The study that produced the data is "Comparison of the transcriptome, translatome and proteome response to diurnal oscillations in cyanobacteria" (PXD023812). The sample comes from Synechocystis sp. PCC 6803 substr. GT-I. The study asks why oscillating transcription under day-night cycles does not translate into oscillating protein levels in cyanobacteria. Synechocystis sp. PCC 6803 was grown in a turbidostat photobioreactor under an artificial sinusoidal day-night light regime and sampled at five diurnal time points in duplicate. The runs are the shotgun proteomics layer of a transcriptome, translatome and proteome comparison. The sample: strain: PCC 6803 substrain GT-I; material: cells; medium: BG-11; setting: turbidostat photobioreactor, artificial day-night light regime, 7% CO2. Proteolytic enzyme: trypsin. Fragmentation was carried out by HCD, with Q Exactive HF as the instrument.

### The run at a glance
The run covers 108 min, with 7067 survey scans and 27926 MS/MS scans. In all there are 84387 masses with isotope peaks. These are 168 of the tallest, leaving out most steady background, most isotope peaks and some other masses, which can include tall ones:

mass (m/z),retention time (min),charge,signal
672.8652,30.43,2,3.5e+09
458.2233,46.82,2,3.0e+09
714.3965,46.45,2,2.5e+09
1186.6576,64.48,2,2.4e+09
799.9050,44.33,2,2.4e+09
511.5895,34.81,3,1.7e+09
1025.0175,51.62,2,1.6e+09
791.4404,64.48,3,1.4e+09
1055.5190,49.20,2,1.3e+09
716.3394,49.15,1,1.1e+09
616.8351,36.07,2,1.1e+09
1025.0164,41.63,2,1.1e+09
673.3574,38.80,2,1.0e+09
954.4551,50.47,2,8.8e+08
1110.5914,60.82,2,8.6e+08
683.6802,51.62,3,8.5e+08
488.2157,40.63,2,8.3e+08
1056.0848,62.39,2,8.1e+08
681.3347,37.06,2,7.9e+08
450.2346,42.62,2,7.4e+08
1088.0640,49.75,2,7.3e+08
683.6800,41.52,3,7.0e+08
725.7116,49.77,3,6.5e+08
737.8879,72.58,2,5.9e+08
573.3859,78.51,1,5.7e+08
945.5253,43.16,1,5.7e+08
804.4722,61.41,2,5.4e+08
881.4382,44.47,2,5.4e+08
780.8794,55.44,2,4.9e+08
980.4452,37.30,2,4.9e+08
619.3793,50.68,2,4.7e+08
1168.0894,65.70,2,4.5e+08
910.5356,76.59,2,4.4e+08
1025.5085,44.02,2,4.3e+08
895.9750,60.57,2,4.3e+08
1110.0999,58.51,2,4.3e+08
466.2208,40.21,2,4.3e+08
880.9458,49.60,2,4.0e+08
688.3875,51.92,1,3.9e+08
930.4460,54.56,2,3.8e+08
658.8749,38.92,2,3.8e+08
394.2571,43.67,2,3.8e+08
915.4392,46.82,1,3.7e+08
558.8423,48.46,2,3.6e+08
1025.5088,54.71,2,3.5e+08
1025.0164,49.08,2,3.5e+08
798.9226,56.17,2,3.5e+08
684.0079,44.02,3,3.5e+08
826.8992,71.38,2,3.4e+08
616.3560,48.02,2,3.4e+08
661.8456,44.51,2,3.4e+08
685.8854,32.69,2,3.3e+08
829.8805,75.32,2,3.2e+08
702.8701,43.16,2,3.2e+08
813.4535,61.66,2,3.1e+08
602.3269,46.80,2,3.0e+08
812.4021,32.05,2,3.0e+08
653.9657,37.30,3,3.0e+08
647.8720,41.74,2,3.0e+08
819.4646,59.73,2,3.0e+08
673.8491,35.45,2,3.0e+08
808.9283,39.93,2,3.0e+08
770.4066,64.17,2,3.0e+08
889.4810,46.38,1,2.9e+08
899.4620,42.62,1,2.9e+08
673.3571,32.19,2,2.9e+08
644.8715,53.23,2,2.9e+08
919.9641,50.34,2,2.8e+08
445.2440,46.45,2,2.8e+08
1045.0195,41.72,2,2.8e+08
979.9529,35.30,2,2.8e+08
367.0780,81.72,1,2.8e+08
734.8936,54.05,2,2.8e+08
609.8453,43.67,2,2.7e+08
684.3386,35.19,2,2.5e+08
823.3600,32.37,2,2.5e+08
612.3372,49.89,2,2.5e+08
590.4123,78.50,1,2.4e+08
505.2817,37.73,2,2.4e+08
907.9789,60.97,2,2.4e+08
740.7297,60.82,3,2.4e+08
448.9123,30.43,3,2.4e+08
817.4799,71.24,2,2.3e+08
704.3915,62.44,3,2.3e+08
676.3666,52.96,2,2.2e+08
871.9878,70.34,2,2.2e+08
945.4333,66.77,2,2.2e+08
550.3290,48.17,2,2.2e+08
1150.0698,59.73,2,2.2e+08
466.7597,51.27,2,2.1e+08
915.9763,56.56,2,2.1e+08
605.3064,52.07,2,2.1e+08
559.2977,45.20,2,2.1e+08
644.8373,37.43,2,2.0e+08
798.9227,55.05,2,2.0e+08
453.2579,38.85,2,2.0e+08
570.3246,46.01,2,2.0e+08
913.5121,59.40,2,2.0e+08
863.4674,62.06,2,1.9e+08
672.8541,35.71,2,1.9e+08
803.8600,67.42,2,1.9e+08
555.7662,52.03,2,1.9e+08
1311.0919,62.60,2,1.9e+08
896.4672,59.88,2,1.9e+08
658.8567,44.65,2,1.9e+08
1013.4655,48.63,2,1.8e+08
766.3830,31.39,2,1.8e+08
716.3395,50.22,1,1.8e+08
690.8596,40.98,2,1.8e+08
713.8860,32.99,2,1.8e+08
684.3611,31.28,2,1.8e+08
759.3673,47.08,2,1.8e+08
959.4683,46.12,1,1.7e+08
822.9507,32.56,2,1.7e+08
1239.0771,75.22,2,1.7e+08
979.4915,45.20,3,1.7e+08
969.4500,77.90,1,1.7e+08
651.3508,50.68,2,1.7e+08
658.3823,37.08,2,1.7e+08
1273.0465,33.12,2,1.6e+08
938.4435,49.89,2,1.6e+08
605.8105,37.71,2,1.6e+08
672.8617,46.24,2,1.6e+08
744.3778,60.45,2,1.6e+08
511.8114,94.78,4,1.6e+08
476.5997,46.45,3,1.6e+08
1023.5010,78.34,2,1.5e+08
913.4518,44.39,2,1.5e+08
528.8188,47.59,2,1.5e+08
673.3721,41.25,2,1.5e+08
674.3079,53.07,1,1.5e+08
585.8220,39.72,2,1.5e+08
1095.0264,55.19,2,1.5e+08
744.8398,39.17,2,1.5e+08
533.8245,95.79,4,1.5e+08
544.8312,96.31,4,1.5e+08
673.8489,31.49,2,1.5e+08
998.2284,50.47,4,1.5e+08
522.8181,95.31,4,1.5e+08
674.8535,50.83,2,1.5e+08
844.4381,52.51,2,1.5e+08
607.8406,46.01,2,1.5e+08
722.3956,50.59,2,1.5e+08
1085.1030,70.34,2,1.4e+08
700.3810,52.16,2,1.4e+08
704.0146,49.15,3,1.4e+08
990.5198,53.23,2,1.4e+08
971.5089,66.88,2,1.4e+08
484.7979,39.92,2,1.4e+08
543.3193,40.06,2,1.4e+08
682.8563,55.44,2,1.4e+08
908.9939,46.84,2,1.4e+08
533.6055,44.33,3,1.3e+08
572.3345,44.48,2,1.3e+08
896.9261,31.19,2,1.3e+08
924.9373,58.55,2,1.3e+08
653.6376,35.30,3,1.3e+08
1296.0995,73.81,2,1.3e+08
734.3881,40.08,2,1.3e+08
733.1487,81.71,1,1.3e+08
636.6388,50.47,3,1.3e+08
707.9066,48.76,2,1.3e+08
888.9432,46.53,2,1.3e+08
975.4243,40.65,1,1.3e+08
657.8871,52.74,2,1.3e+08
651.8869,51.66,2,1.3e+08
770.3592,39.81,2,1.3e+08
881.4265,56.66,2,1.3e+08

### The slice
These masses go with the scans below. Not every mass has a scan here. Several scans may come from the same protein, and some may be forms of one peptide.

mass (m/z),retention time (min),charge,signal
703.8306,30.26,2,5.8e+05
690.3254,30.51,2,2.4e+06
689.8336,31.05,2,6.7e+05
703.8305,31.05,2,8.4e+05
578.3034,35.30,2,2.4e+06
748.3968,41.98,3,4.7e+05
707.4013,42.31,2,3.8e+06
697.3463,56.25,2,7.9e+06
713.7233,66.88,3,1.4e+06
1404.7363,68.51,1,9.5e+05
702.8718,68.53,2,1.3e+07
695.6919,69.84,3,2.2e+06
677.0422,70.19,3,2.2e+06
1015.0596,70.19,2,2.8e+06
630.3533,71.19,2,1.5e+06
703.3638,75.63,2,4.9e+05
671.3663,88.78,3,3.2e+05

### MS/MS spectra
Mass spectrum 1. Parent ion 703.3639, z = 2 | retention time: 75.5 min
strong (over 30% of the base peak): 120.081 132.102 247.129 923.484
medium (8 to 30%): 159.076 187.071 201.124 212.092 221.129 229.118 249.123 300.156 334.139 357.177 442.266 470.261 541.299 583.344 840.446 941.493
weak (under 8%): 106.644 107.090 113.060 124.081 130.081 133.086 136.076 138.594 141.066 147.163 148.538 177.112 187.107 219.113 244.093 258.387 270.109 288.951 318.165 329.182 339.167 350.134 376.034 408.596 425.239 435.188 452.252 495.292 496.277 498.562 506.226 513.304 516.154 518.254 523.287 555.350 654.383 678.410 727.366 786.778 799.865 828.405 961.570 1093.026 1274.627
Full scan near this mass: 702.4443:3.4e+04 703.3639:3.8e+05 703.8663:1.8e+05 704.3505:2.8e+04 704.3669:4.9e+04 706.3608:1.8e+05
Fragment annotation:
  120.081 imm(F)
  132.102 y1
  159.076 internal-N(+0.98)A-CO
  187.071 internal-N(+0.98)A
  201.124 a2
  212.092 b2-NH3
  219.113 internal-FA
  221.129 internal-TF-CO
  229.118 b2
  244.093 internal-N(+0.98)AG
  247.129 y2
  249.123 internal-TF
  300.156 b3
  318.165 y3
  329.182 a4
  334.139 internal-FAD
  339.167 b4-H2O
  357.177 b4
  435.188 internal-GETF
  442.266 a5
  452.252 b5-H2O
  470.261 b5
  555.350 a6
  583.344 b6
  654.383 b7
  840.446 b9
  923.484 b10-H2O
  941.493 b10
  1274.627 b13
Suggested sequence: IN(+0.98)AGLLAGETFADL
Confidence in the match: good
Alternative assignments: none found
Protein: Ssl0832 protein (ssl0832, P74691)

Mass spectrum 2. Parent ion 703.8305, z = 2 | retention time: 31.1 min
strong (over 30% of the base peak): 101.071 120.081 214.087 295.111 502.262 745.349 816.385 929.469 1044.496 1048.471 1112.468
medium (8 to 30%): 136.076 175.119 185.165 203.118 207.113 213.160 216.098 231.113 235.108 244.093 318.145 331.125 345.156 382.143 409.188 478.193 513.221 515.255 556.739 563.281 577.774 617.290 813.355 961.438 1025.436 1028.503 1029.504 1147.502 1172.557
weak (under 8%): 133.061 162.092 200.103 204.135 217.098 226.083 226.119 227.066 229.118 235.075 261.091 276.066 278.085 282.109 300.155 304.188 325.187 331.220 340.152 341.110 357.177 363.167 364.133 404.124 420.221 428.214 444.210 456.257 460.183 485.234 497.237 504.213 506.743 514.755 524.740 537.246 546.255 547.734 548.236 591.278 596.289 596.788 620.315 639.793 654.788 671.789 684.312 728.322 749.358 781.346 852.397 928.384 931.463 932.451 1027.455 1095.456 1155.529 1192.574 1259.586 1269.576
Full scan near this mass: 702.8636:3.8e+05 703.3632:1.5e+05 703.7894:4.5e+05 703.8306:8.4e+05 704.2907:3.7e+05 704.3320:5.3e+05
Fragment annotation:
  101.071 imm(Q)
  120.081 imm(F)
  175.119 y1
  200.103 internal-AQ
  207.113 a2
  216.098 internal-SQ
  217.098 b2-H2O
  229.118 internal-DL
  235.108 b2
  244.093 internal-QD
  300.155 internal-DLA
  331.125 internal-SQD
  345.156 b3-H2O
  357.177 internal-QDL
  363.167 b3
  428.214 internal-QDLA
  444.210 internal-SQDL
  460.183 b4-H2O
  478.193 b4
  485.234 y4-NH3
  502.262 y4
  563.281 a5
  577.774 y10-H2O++
  591.278 b5
  617.290 y5
  728.322 y6-NH3
  745.349 y6
  816.385 y7
  929.469 y8
  1044.496 y9
  1155.529 y10-NH3
  1172.557 y10
  1259.586 y11
Suggested sequence: FSQDLAQDPT(+27.99)TR
Confidence in the match: tentative
Alternative assignments: FSQDLAQDPTT(+27.99)R [tentative]
Protein: Photosystem I P700 chlorophyll a apoprotein A2 (psaB, P29255)

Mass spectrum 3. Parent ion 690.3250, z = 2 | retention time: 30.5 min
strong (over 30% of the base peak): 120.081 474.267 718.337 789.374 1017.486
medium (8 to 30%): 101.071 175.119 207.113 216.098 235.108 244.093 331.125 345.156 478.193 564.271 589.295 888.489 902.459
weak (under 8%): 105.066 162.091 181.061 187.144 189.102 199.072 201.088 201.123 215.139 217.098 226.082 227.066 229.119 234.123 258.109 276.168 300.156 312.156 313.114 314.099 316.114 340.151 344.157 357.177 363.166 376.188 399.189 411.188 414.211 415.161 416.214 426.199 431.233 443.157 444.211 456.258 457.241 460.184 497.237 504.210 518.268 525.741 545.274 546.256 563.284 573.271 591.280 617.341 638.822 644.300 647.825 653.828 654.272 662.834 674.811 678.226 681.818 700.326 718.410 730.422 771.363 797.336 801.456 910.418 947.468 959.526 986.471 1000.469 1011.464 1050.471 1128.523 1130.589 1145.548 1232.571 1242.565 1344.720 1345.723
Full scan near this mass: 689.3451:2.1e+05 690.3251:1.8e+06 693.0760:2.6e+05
Fragment annotation:
  101.071 imm(Q)
  120.081 imm(F)
  175.119 y1
  201.088 internal-AQ(+0.98)
  201.123 internal-DL-CO
  207.113 a2
  216.098 internal-SQ
  217.098 b2-H2O
  229.119 internal-DL
  235.108 b2
  244.093 internal-QD
  276.168 y2
  300.156 internal-DLA
  313.114 internal-SQD-H2O
  316.114 internal-AQ(+0.98)D
  331.125 internal-SQD
  345.156 b3-H2O
  357.177 internal-QDL
  363.166 b3
  444.211 internal-SQDL
  456.258 y4-H2O
  457.241 y4-NH3
  460.184 b4-H2O
  474.267 y4
  478.193 b4
  563.284 a5
  564.271 y10-H2O++
  573.271 y10++
  589.295 y5
  591.280 b5
  644.300 b6-H2O
  681.818 p-NH3++
  700.326 y6-H2O
  718.337 y6
  771.363 y7-H2O
  789.374 y7
  902.459 y8
  1017.486 y9
  1128.523 y10-NH3
  1145.548 y10
  1232.571 y11
Suggested sequence: FSQDLAQ(+0.98)DPTTR
Confidence in the match: firm
Alternative assignments: none found
Protein: Photosystem I P700 chlorophyll a apoprotein A2 (psaB, P29255)

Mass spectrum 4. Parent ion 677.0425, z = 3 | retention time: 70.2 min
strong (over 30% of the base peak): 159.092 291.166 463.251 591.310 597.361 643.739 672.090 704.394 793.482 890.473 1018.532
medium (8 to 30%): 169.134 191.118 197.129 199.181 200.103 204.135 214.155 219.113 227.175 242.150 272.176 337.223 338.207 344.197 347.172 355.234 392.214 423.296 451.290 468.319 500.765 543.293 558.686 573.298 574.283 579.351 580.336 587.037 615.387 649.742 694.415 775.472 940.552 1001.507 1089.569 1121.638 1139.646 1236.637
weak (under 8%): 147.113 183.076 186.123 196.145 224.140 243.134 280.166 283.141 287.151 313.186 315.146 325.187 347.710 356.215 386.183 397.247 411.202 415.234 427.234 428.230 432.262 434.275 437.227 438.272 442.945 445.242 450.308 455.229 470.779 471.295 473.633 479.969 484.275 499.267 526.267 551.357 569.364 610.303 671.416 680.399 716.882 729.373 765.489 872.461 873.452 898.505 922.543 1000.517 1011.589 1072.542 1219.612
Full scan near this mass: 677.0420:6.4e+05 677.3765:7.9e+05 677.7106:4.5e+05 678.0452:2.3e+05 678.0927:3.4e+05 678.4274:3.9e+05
Fragment annotation:
  147.113 y1
  159.092 imm(W)
  169.134 internal-PV-CO
  186.123 y2-H2O
  191.118 internal-FA-CO
  197.129 internal-PV
  199.181 internal-IL-CO
  200.103 internal-AQ
  204.135 y2
  214.155 a2
  219.113 internal-FA
  224.140 b2-H2O
  227.175 internal-IL
  242.150 b2
  243.134 internal-IE
  287.151 y6-H2O++
  291.166 y3
  313.186 internal-IQA
  315.146 internal-QW
  337.223 b3-H2O
  338.207 b3-NH3
  344.197 internal-PVF
  347.172 internal-FAQ
  355.234 b3
  356.215 internal-LIE
  386.183 internal-AQW
  392.214 y4
  415.234 internal-PVFA
  428.230 internal-QWI
  437.227 y8-NH3++
  445.242 y5-H2O
  450.308 b4-H2O
  451.290 b4-NH3
  463.251 y5
  468.319 b4
  499.267 internal-AQWI
  500.765 y9-H2O++
  543.293 internal-PVFAQ
  569.364 a5
  573.298 y6-H2O
  574.283 y6-NH3
  579.351 b5-H2O
  580.336 b5-NH3
  591.310 y6
  597.361 b5
  610.303 y11-NH3++
  694.415 b6
  704.394 y7
  716.882 y13++
  729.373 internal-PVFAQW
  765.489 a7
  775.472 b7-H2O
  793.482 b7
  872.461 y8-H2O
  873.452 y8-NH3
  890.473 y8
  922.543 b8-H2O
  940.552 b8
  1000.517 y9-H2O
  1001.507 y9-NH3
  1011.589 b9
  1018.532 y9
  1072.542 y10-NH3
  1089.569 y10
  1121.638 b10-H2O
  1139.646 b10
  1219.612 y11-NH3
  1236.637 y11
Suggested sequence: QILIEPVFAQWIQATSGK
Confidence in the match: firm
Alternative assignments: none found
Protein: Photosystem I P700 chlorophyll a apoprotein A2 (psaB, P29255)

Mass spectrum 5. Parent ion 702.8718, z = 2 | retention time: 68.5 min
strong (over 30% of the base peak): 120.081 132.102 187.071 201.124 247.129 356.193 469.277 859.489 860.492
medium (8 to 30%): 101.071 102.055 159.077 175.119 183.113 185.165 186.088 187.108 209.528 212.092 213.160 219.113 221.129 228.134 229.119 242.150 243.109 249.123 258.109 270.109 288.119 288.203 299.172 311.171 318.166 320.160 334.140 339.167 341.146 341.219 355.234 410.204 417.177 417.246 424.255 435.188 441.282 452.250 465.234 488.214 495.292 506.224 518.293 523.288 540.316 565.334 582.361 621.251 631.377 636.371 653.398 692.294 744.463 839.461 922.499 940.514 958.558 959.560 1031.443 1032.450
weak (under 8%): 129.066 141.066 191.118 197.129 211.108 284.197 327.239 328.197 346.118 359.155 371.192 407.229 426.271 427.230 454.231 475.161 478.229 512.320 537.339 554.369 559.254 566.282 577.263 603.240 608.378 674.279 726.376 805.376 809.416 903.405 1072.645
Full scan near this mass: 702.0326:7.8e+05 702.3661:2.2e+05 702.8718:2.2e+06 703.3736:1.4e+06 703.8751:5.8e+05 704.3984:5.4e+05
Relative to scan 1, this peptide measures about 0.98 Da lighter. Recurring here: scan 1's y1, y2 and y3. Moved by the same mass: that scan's b2 to 228.134, b3 to 299.172, b4 to 356.193, b5 to 469.277, b6 to 582.361.
Fragment annotation:
  102.055 imm(E)
  120.081 imm(F)
  132.102 y1
  211.108 b2-NH3
  228.134 b2
  229.119 y2-H2O
  242.150 internal-AGL
  243.109 internal-NAG
  247.129 y2
  258.109 internal-AGE
  270.109 internal-GET-H2O
  284.197 internal-GLL
  288.119 internal-GET
  299.172 b3
  318.166 y3
  320.160 internal-TFA
  328.197 a4
  334.140 internal-FAD
  339.167 b4-NH3
  355.234 internal-AGLL
  356.193 b4
  359.155 internal-AGET
  371.192 internal-LAGE
  435.188 internal-GETF
  441.282 a5
  452.250 b5-NH3
  465.234 y4
  469.277 b5
  554.369 a6
  565.334 b6-NH3
  566.282 y5
  582.361 b6
  636.371 b7-NH3
  653.398 b7
  805.376 y8-H2O
  839.461 b9
  922.499 b10-H2O
  940.514 b10
Suggested sequence: INAGLLAGETFADL
Confidence in the match: firm
Alternative assignments: none found
Protein: Ssl0832 protein (ssl0832, P74691)
Likely co-fragmented peptide: VLQSEC(+57.02)GQELVDLLTELR, charge 3, m/z 701.36; its peaks: y1 175.119, b2 213.160, y2 288.203, b3 341.219, y3 417.246, y4 518.293, y5 631.377, y6 744.463, y7 859.489, y8 958.558, b9 1031.443

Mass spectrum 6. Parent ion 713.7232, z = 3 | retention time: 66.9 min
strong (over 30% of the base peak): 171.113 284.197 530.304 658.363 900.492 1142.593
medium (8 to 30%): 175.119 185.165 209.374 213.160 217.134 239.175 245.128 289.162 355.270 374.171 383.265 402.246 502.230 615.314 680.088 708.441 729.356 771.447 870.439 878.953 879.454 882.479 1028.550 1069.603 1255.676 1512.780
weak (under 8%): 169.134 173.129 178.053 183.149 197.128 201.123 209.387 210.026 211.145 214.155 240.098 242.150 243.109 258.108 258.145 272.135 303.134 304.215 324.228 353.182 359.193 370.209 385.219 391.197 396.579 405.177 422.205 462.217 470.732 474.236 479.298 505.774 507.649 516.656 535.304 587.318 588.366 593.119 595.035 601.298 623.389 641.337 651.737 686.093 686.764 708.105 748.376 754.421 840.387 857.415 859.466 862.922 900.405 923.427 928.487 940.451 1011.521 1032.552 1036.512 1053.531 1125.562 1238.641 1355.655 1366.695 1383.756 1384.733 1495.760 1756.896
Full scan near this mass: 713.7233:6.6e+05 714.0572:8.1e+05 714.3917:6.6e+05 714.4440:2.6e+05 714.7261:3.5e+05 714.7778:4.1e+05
Fragment annotation:
  171.113 b2
  175.119 y1
  245.128 y2-NH3
  284.197 b3
  355.270 a4
  383.265 b4
  391.197 internal-VYQ
  754.421 b7-NH3
  771.447 b7
  870.439 y15-NH3++
  878.953 y15++
  879.454 y15++ isotope
  928.487 y16++
  1011.521 y9-H2O
  1756.896 y15
Suggested sequence: LGIVYQPIEPVSLYASFSR
Confidence in the match: tentative
Alternative assignments: none found
Protein: Ferrichrome-iron receptor (fhuA, P72609), if the peptide is right

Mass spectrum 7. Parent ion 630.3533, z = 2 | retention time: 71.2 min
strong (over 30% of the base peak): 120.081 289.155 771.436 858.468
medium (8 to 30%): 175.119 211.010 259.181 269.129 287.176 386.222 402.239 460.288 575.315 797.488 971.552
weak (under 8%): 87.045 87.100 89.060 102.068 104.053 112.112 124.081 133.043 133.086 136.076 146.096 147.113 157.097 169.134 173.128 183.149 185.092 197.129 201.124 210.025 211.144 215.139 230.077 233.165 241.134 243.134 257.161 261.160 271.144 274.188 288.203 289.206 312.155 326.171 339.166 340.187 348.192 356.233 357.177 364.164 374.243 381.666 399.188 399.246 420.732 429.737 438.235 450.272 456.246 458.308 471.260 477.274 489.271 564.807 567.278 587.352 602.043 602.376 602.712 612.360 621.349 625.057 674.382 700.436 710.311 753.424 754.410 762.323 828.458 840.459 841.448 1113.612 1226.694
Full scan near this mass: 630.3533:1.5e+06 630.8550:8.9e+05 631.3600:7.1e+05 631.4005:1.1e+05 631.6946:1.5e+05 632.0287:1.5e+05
Fragment annotation:
  120.081 imm(F)
  157.097 internal-SP-CO
  169.134 internal-PV-CO
  173.128 internal-IS-CO
  175.119 y1
  185.092 internal-SP
  197.129 internal-PV
  201.124 internal-IS
  257.161 y2-NH3
  261.160 a2
  271.144 b2-H2O
  274.188 y2
  289.155 b2
  312.155 internal-PVD
  348.192 internal-FIS
  356.233 y3-NH3
  374.243 a3
  386.222 y7++
  399.188 internal-SPVD
  402.239 b3
  420.732 y8-H2O++
  429.737 y8++
  460.288 y4
  471.260 b4-H2O
  477.274 y9-H2O++
  489.271 b4
  575.315 y5
  621.349 p-H2O++
  674.382 y6
  753.424 y7-H2O
  754.410 y7-NH3
  771.436 y7
  840.459 y8-H2O
  841.448 y8-NH3
  858.468 y8
  971.552 y9
Suggested sequence: (+27.99)-IFISPVDSVVR
Confidence in the match: good
Alternative assignments: none found
Protein: Nitrogen regulatory protein P-II (glnB, Q55247)

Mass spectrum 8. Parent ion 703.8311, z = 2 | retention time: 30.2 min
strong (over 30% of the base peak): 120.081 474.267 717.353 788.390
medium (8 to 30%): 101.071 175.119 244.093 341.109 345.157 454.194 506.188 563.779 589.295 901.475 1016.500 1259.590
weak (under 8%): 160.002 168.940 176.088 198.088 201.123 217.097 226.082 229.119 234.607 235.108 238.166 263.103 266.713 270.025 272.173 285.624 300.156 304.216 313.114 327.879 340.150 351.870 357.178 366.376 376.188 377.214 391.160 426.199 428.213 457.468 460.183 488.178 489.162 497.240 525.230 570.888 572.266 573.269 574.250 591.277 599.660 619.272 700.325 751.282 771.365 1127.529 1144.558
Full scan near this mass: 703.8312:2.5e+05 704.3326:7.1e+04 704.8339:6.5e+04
Relative to scan 3, the neutral mass is about 27.01 Da heavier. Recurring here: that scan's y1, y4 and y5. Shifted by that mass: scan 3's y11 to 1259.590.
Fragment annotation:
  101.071 imm(Q)
  120.081 imm(F)
  175.119 y1
  201.123 internal-DL-CO
  226.082 internal-S(+27.99)Q-H2O
  229.119 internal-DL
  235.108 a2
  244.093 internal-S(+27.99)Q
  263.103 b2
  300.156 internal-DLA
  357.178 internal-QDL
  377.214 y3
  391.160 b3
  428.213 internal-QDLA
  474.267 y4
  488.178 b4-H2O
  489.162 b4-NH3
  506.188 b4
  563.779 y10-H2O++
  572.266 y5-NH3
  589.295 y5
  591.277 a5
  619.272 b5
  700.325 y6-NH3
  717.353 y6
  771.365 y7-NH3
  788.390 y7
  901.475 y8
  1016.500 y9
  1127.529 y10-NH3
  1144.558 y10
  1259.590 y11
Suggested sequence: FS(+27.99)QDLAQDPTTR
Confidence in the match: good
Alternative assignments: none found
Protein: Photosystem I P700 chlorophyll a apoprotein A2 (psaB, P29255)

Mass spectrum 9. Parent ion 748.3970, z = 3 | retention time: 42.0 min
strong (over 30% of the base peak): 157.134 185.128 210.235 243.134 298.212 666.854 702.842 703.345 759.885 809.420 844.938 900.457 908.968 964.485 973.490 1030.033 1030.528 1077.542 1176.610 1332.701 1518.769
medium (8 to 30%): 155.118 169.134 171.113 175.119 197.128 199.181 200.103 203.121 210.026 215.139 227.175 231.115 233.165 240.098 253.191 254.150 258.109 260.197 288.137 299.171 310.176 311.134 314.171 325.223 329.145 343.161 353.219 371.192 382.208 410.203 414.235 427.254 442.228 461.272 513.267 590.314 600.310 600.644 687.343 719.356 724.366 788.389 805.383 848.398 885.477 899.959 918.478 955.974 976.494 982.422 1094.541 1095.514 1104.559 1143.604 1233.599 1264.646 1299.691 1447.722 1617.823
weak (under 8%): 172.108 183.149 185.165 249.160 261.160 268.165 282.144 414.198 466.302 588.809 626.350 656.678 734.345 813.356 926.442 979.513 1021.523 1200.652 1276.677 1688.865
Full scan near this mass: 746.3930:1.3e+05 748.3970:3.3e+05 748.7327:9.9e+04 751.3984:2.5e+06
Fragment annotation:
  157.134 a2
  171.113 internal-AV
  172.108 internal-QA-CO
  185.128 b2
  199.181 internal-LI-CO
  200.103 internal-QA
  215.139 internal-IE-CO
  227.175 internal-LI
  240.098 internal-EQ-H2O
  243.134 internal-IE
  258.109 internal-EQ
  260.197 y2
  298.212 b3
  299.171 internal-QAV
  311.134 internal-EQA-H2O
  329.145 internal-EQA
  343.161 internal-VADG
  371.192 internal-IEQ
  427.254 b4
  442.228 internal-IEQA
  461.272 y4
  588.809 y10++
  590.314 y5
  626.350 b6
  666.854 y12++
  719.356 y6
  724.366 y13++
  759.885 y14++
  809.420 y15++
  844.938 y16++
  848.398 y7
  899.959 y17-H2O++
  900.457 y17-NH3++
  908.968 y17++
  964.485 y18-H2O++
  973.490 y18++
  976.494 y8
  1021.523 y19-NH3++
  1030.033 y19++
  1030.528 y19++ isotope
  1077.542 y9
  1176.610 y10
  1332.701 y12
  1447.722 y13
  1518.769 y14
  1617.823 y15
  1688.865 y16
Suggested sequence: ALIEQAVADGVVTKEEESNIK
Confidence in the match: firm
Alternative assignments: none found
Protein: Ssl0832 protein (ssl0832, P74691)

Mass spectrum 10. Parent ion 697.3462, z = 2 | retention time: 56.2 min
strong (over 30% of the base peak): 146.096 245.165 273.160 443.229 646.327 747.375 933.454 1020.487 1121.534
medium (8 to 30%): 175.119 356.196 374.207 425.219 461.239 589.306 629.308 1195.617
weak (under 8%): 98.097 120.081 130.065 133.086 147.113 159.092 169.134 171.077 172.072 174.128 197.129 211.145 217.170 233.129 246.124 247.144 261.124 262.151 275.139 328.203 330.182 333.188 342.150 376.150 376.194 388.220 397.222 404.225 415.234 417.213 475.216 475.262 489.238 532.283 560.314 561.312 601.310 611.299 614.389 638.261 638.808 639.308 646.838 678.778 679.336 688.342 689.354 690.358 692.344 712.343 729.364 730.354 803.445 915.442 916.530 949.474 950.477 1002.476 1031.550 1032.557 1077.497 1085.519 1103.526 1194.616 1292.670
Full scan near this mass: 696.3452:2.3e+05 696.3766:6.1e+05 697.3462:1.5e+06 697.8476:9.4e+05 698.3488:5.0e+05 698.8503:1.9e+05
Fragment annotation:
  98.097 a1
  120.081 imm(F)
  159.092 imm(W)
  172.072 internal-GGG
  175.119 y1
  245.165 a2
  262.151 y2
  273.160 b2
  333.188 y3
  356.196 b3-H2O
  374.207 b3
  404.225 y4
  443.229 b4-H2O
  461.239 b4
  475.262 y5
  532.283 y6
  589.306 y7
  629.308 b5-H2O
  646.327 y8
  688.342 p-H2O++
  729.364 y9-H2O
  730.354 b6-H2O
  747.375 y9
  915.442 y10-H2O
  933.454 y10
  1002.476 y11-H2O
  1020.487 y11
  1103.526 y12-H2O
  1121.534 y12
Suggested sequence: (+26.02)-VFTSWTGGGAAASR
Confidence in the match: fair
Alternative assignments: none found
Protein: Protease 1 (P15636, Achromobacter lyticus), a common contaminant, if the peptide is right

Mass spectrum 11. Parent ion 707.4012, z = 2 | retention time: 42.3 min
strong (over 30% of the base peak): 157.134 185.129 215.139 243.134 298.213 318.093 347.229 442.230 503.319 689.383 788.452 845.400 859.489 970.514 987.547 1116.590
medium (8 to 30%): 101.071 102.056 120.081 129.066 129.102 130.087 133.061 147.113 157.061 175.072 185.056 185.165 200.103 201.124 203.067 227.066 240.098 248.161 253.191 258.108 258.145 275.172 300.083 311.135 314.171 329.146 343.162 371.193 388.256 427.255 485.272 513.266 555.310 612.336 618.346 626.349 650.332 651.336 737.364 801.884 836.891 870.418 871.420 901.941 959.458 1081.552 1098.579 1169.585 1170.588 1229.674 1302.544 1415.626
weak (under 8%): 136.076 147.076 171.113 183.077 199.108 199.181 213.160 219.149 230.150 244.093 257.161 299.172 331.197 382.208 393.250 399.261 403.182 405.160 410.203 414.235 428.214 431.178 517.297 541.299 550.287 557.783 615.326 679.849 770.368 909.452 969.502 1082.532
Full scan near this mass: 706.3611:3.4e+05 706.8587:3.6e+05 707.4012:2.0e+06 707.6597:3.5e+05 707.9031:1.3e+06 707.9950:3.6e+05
Compared with scan 9, the neutral mass is about 829.38 Da lighter. Recurring here: that scan's b2, b3, b4 and b6. Moved by the same mass: that scan's y8 to 147.113 (y1 here), y9 to 248.161 (y2 here), y10 to 347.229 (y3 here), y12 to 503.319 (y5 here), y13 to 618.346 (y6 here).
Fragment annotation:
  101.071 imm(Q)
  102.056 imm(E)
  129.102 y1-H2O
  130.087 y1-NH3
  147.113 y1
  157.134 a2
  171.113 internal-AV
  185.129 b2
  200.103 internal-QA
  201.124 internal-VT
  215.139 internal-IE-CO
  230.150 y2-H2O
  240.098 internal-EQ-H2O
  243.134 internal-IE
  244.093 internal-ADG
  248.161 y2
  258.108 internal-EQ
  298.213 b3
  299.172 internal-QAV
  311.135 internal-EQA-H2O
  329.146 internal-EQA
  343.162 internal-VADG
  347.229 y3
  371.193 internal-IEQ
  399.261 a4
  427.255 b4
  428.214 internal-EQAV
  442.230 internal-IEQA
  485.272 y10-H2O++
  503.319 y5
  550.287 y11-NH3++
  555.310 b5
  618.346 y6
  626.349 b6
  689.383 y7
  788.452 y8
  859.489 y9
  970.514 y10-NH3
  987.547 y10
  1098.579 y11-H2O
  1116.590 y11
  1229.674 y12
Suggested sequence: ALIEQAVADGVVTK
Confidence in the match: firm
Alternative assignments: none found
Protein: Ssl0832 protein (ssl0832, P74691)

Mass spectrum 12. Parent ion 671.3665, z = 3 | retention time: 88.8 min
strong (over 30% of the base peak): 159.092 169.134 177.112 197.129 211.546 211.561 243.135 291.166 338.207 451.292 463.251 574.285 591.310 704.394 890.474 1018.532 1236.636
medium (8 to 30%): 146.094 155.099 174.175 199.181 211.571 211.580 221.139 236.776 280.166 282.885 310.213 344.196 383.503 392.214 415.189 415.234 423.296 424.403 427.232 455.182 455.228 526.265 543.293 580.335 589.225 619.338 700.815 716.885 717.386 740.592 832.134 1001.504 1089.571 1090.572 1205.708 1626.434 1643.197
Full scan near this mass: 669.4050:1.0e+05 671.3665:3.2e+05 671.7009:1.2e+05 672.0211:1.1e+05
Compared with scan 4, the neutral mass is about 17.03 Da lighter. Recurring here: scan 4's y5, y6, y7, y8, y9, y10, y11 and y13++. Moved by the same mass: scan 4's b3 to 338.207, b4 to 451.292, b5 to 580.335.
Fragment annotation:
  159.092 imm(W)
  197.129 a2
  243.135 internal-IE
  291.166 y3
  310.213 a3
  338.207 b3
  344.196 internal-PVF
  392.214 y4
  415.234 internal-PVFA
  423.296 a4
  451.292 b4
  463.251 y5
  543.293 internal-PVFAQ
  574.285 y6-NH3
  580.335 b5
  591.310 y6
  704.394 y7
  716.885 y13++
  717.386 y13++ isotope
  890.474 y8
  1001.504 y9-NH3
  1018.532 y9
  1089.571 y10
  1236.636 y11
Suggested sequence: (-17.03)-QILIEPVFAQWIQATSGK
Confidence in the match: firm
Alternative assignments: none found
Protein: Photosystem I P700 chlorophyll a apoprotein A2 (psaB, P29255)

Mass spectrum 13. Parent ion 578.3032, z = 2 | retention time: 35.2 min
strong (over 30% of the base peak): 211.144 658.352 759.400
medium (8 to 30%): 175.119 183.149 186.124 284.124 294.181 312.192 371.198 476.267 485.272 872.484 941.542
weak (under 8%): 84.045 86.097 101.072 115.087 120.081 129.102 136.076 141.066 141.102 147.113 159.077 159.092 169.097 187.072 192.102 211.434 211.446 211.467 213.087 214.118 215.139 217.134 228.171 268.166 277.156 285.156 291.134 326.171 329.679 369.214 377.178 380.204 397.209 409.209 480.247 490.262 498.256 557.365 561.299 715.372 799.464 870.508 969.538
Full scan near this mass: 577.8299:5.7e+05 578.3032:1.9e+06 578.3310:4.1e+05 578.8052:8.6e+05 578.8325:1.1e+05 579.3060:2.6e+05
Fragment annotation:
  86.097 imm(L/I)
  141.102 internal-PA-CO
  159.077 a2
  169.097 internal-PA
  175.119 y1
  183.149 internal-PL-CO
  187.072 b2
  211.144 internal-PL
  213.087 internal-DP
  215.139 internal-LT
  284.124 b3
  294.181 internal-PLT-H2O
  312.192 internal-PLT
  326.171 internal-DPL
  329.679 y6++
  369.214 a4
  371.198 y7-H2O++
  377.178 y3
  380.204 y7++
  397.209 b4
  476.267 y9-H2O++
  480.247 b5-H2O
  485.272 y9++
  490.262 y4
  498.256 b5
  561.299 y5
  658.352 y6
  759.400 y7
  872.484 y8
  969.538 y9
Suggested sequence: ADPLTPAISDR
Confidence in the match: firm
Alternative assignments: none found
Protein: Ssr1698 protein (ssr1698, P73129)

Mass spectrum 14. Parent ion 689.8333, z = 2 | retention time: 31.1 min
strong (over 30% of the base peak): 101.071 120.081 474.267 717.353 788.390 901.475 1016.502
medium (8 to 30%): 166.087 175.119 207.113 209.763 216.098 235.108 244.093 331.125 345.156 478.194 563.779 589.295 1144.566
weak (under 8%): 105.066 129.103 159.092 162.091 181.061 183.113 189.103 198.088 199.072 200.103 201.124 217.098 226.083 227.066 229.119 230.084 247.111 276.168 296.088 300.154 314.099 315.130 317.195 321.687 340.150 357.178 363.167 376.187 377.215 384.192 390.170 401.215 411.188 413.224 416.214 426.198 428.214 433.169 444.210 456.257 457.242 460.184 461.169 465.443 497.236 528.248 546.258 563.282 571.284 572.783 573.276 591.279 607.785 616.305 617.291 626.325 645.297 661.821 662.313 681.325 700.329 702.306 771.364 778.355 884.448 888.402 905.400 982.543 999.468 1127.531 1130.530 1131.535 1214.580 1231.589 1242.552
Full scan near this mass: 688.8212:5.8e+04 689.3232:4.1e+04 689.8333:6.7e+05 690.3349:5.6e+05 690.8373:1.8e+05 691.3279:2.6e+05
Against scan 3, this peptide measures about 0.98 Da lighter. Shared peaks include that scan's b2, b3, b4, b5, y1, y2, y4 and y5. Moved by the same mass: that scan's y6 to 717.353, y7 to 788.390, y8 to 901.475, y9 to 1016.502, y10 to 1144.566.
Fragment annotation:
  101.071 imm(Q)
  120.081 imm(F)
  175.119 y1
  198.088 internal-SQ-H2O
  200.103 internal-AQ
  201.124 internal-DL-CO
  207.113 a2
  216.098 internal-SQ
  217.098 b2-H2O
  229.119 internal-DL
  235.108 b2
  244.093 internal-QD
  276.168 y2
  300.154 internal-DLA
  315.130 internal-AQD
  331.125 internal-SQD
  345.156 b3-H2O
  357.178 internal-QDL
  363.167 b3
  377.215 y3
  428.214 internal-QDLA
  444.210 internal-SQDL
  456.257 y4-H2O
  457.242 y4-NH3
  460.184 b4-H2O
  461.169 b4-NH3
  474.267 y4
  478.194 b4
  563.282 a5
  563.779 y10-H2O++
  571.284 y5-H2O
  572.783 y10++
  589.295 y5
  591.279 b5
  607.785 y11-NH3++
  616.305 y11++
  662.313 b6
  681.325 p-NH3++
  700.329 y6-NH3
  717.353 y6
  771.364 y7-NH3
  788.390 y7
  884.448 y8-NH3
  901.475 y8
  905.400 b8
  999.468 y9-NH3
  1016.502 y9
  1127.531 y10-NH3
  1144.566 y10
  1231.589 y11
Suggested sequence: FSQDLAQDPTTR
Confidence in the match: firm
Alternative assignments: none found
Protein: Photosystem I P700 chlorophyll a apoprotein A2 (psaB, P29255)

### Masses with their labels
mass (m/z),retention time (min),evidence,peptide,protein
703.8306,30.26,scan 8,FS(+27.99)QDLAQDPTTR,psaB
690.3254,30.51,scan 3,FSQDLAQ(+0.98)DPTTR,psaB
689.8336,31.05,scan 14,FSQDLAQDPTTR,psaB
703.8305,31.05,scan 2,FSQDLAQDPT(+27.99)TR (site uncertain),psaB
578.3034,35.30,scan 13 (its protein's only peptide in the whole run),ADPLTPAISDR,Ssr1698 protein (P73129) (rests on one peptide)
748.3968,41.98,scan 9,ALIEQAVADGVVTKEEESNIK,Ssl0832 protein (P74691)
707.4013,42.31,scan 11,ALIEQAVADGVVTK,Ssl0832 protein (P74691)
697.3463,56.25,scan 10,(+26.02)-VFTSWTGGGAAASR (uncertain),"Protease 1 (P15636) of Achromobacter lyticus, a contaminant, if the peptide is right"
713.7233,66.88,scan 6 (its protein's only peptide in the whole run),LGIVYQPIEPVSLYASFSR (only a guess),"fhuA, if the peptide is right (rests on one peptide)"
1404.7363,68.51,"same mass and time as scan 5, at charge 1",INAGLLAGETFADL,Ssl0832 protein (P74691)
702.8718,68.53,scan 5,INAGLLAGETFADL,Ssl0832 protein (P74691)
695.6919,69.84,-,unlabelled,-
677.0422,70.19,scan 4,QILIEPVFAQWIQATSGK,psaB
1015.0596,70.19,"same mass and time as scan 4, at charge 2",QILIEPVFAQWIQATSGK,psaB
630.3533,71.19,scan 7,(+27.99)-IFISPVDSVVR,glnB
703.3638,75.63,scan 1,IN(+0.98)AGLLAGETFADL,Ssl0832 protein (P74691)
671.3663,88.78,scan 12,(-17.03)-QILIEPVFAQWIQATSGK,psaB

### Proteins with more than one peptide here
- Scans 1, 5, 9 and 11: 3 peptides of Ssl0832 protein (ssl0832, P74691). These scans cover residues 32-52 and 80-93 of its 93 residues.
- Scans 2, 3, 4, 8, 12 and 14: 2 peptides of Photosystem I P700 chlorophyll a apoprotein A2 (psaB, P29255). These scans cover residues 8-19 and 450-467 of its 731 residues.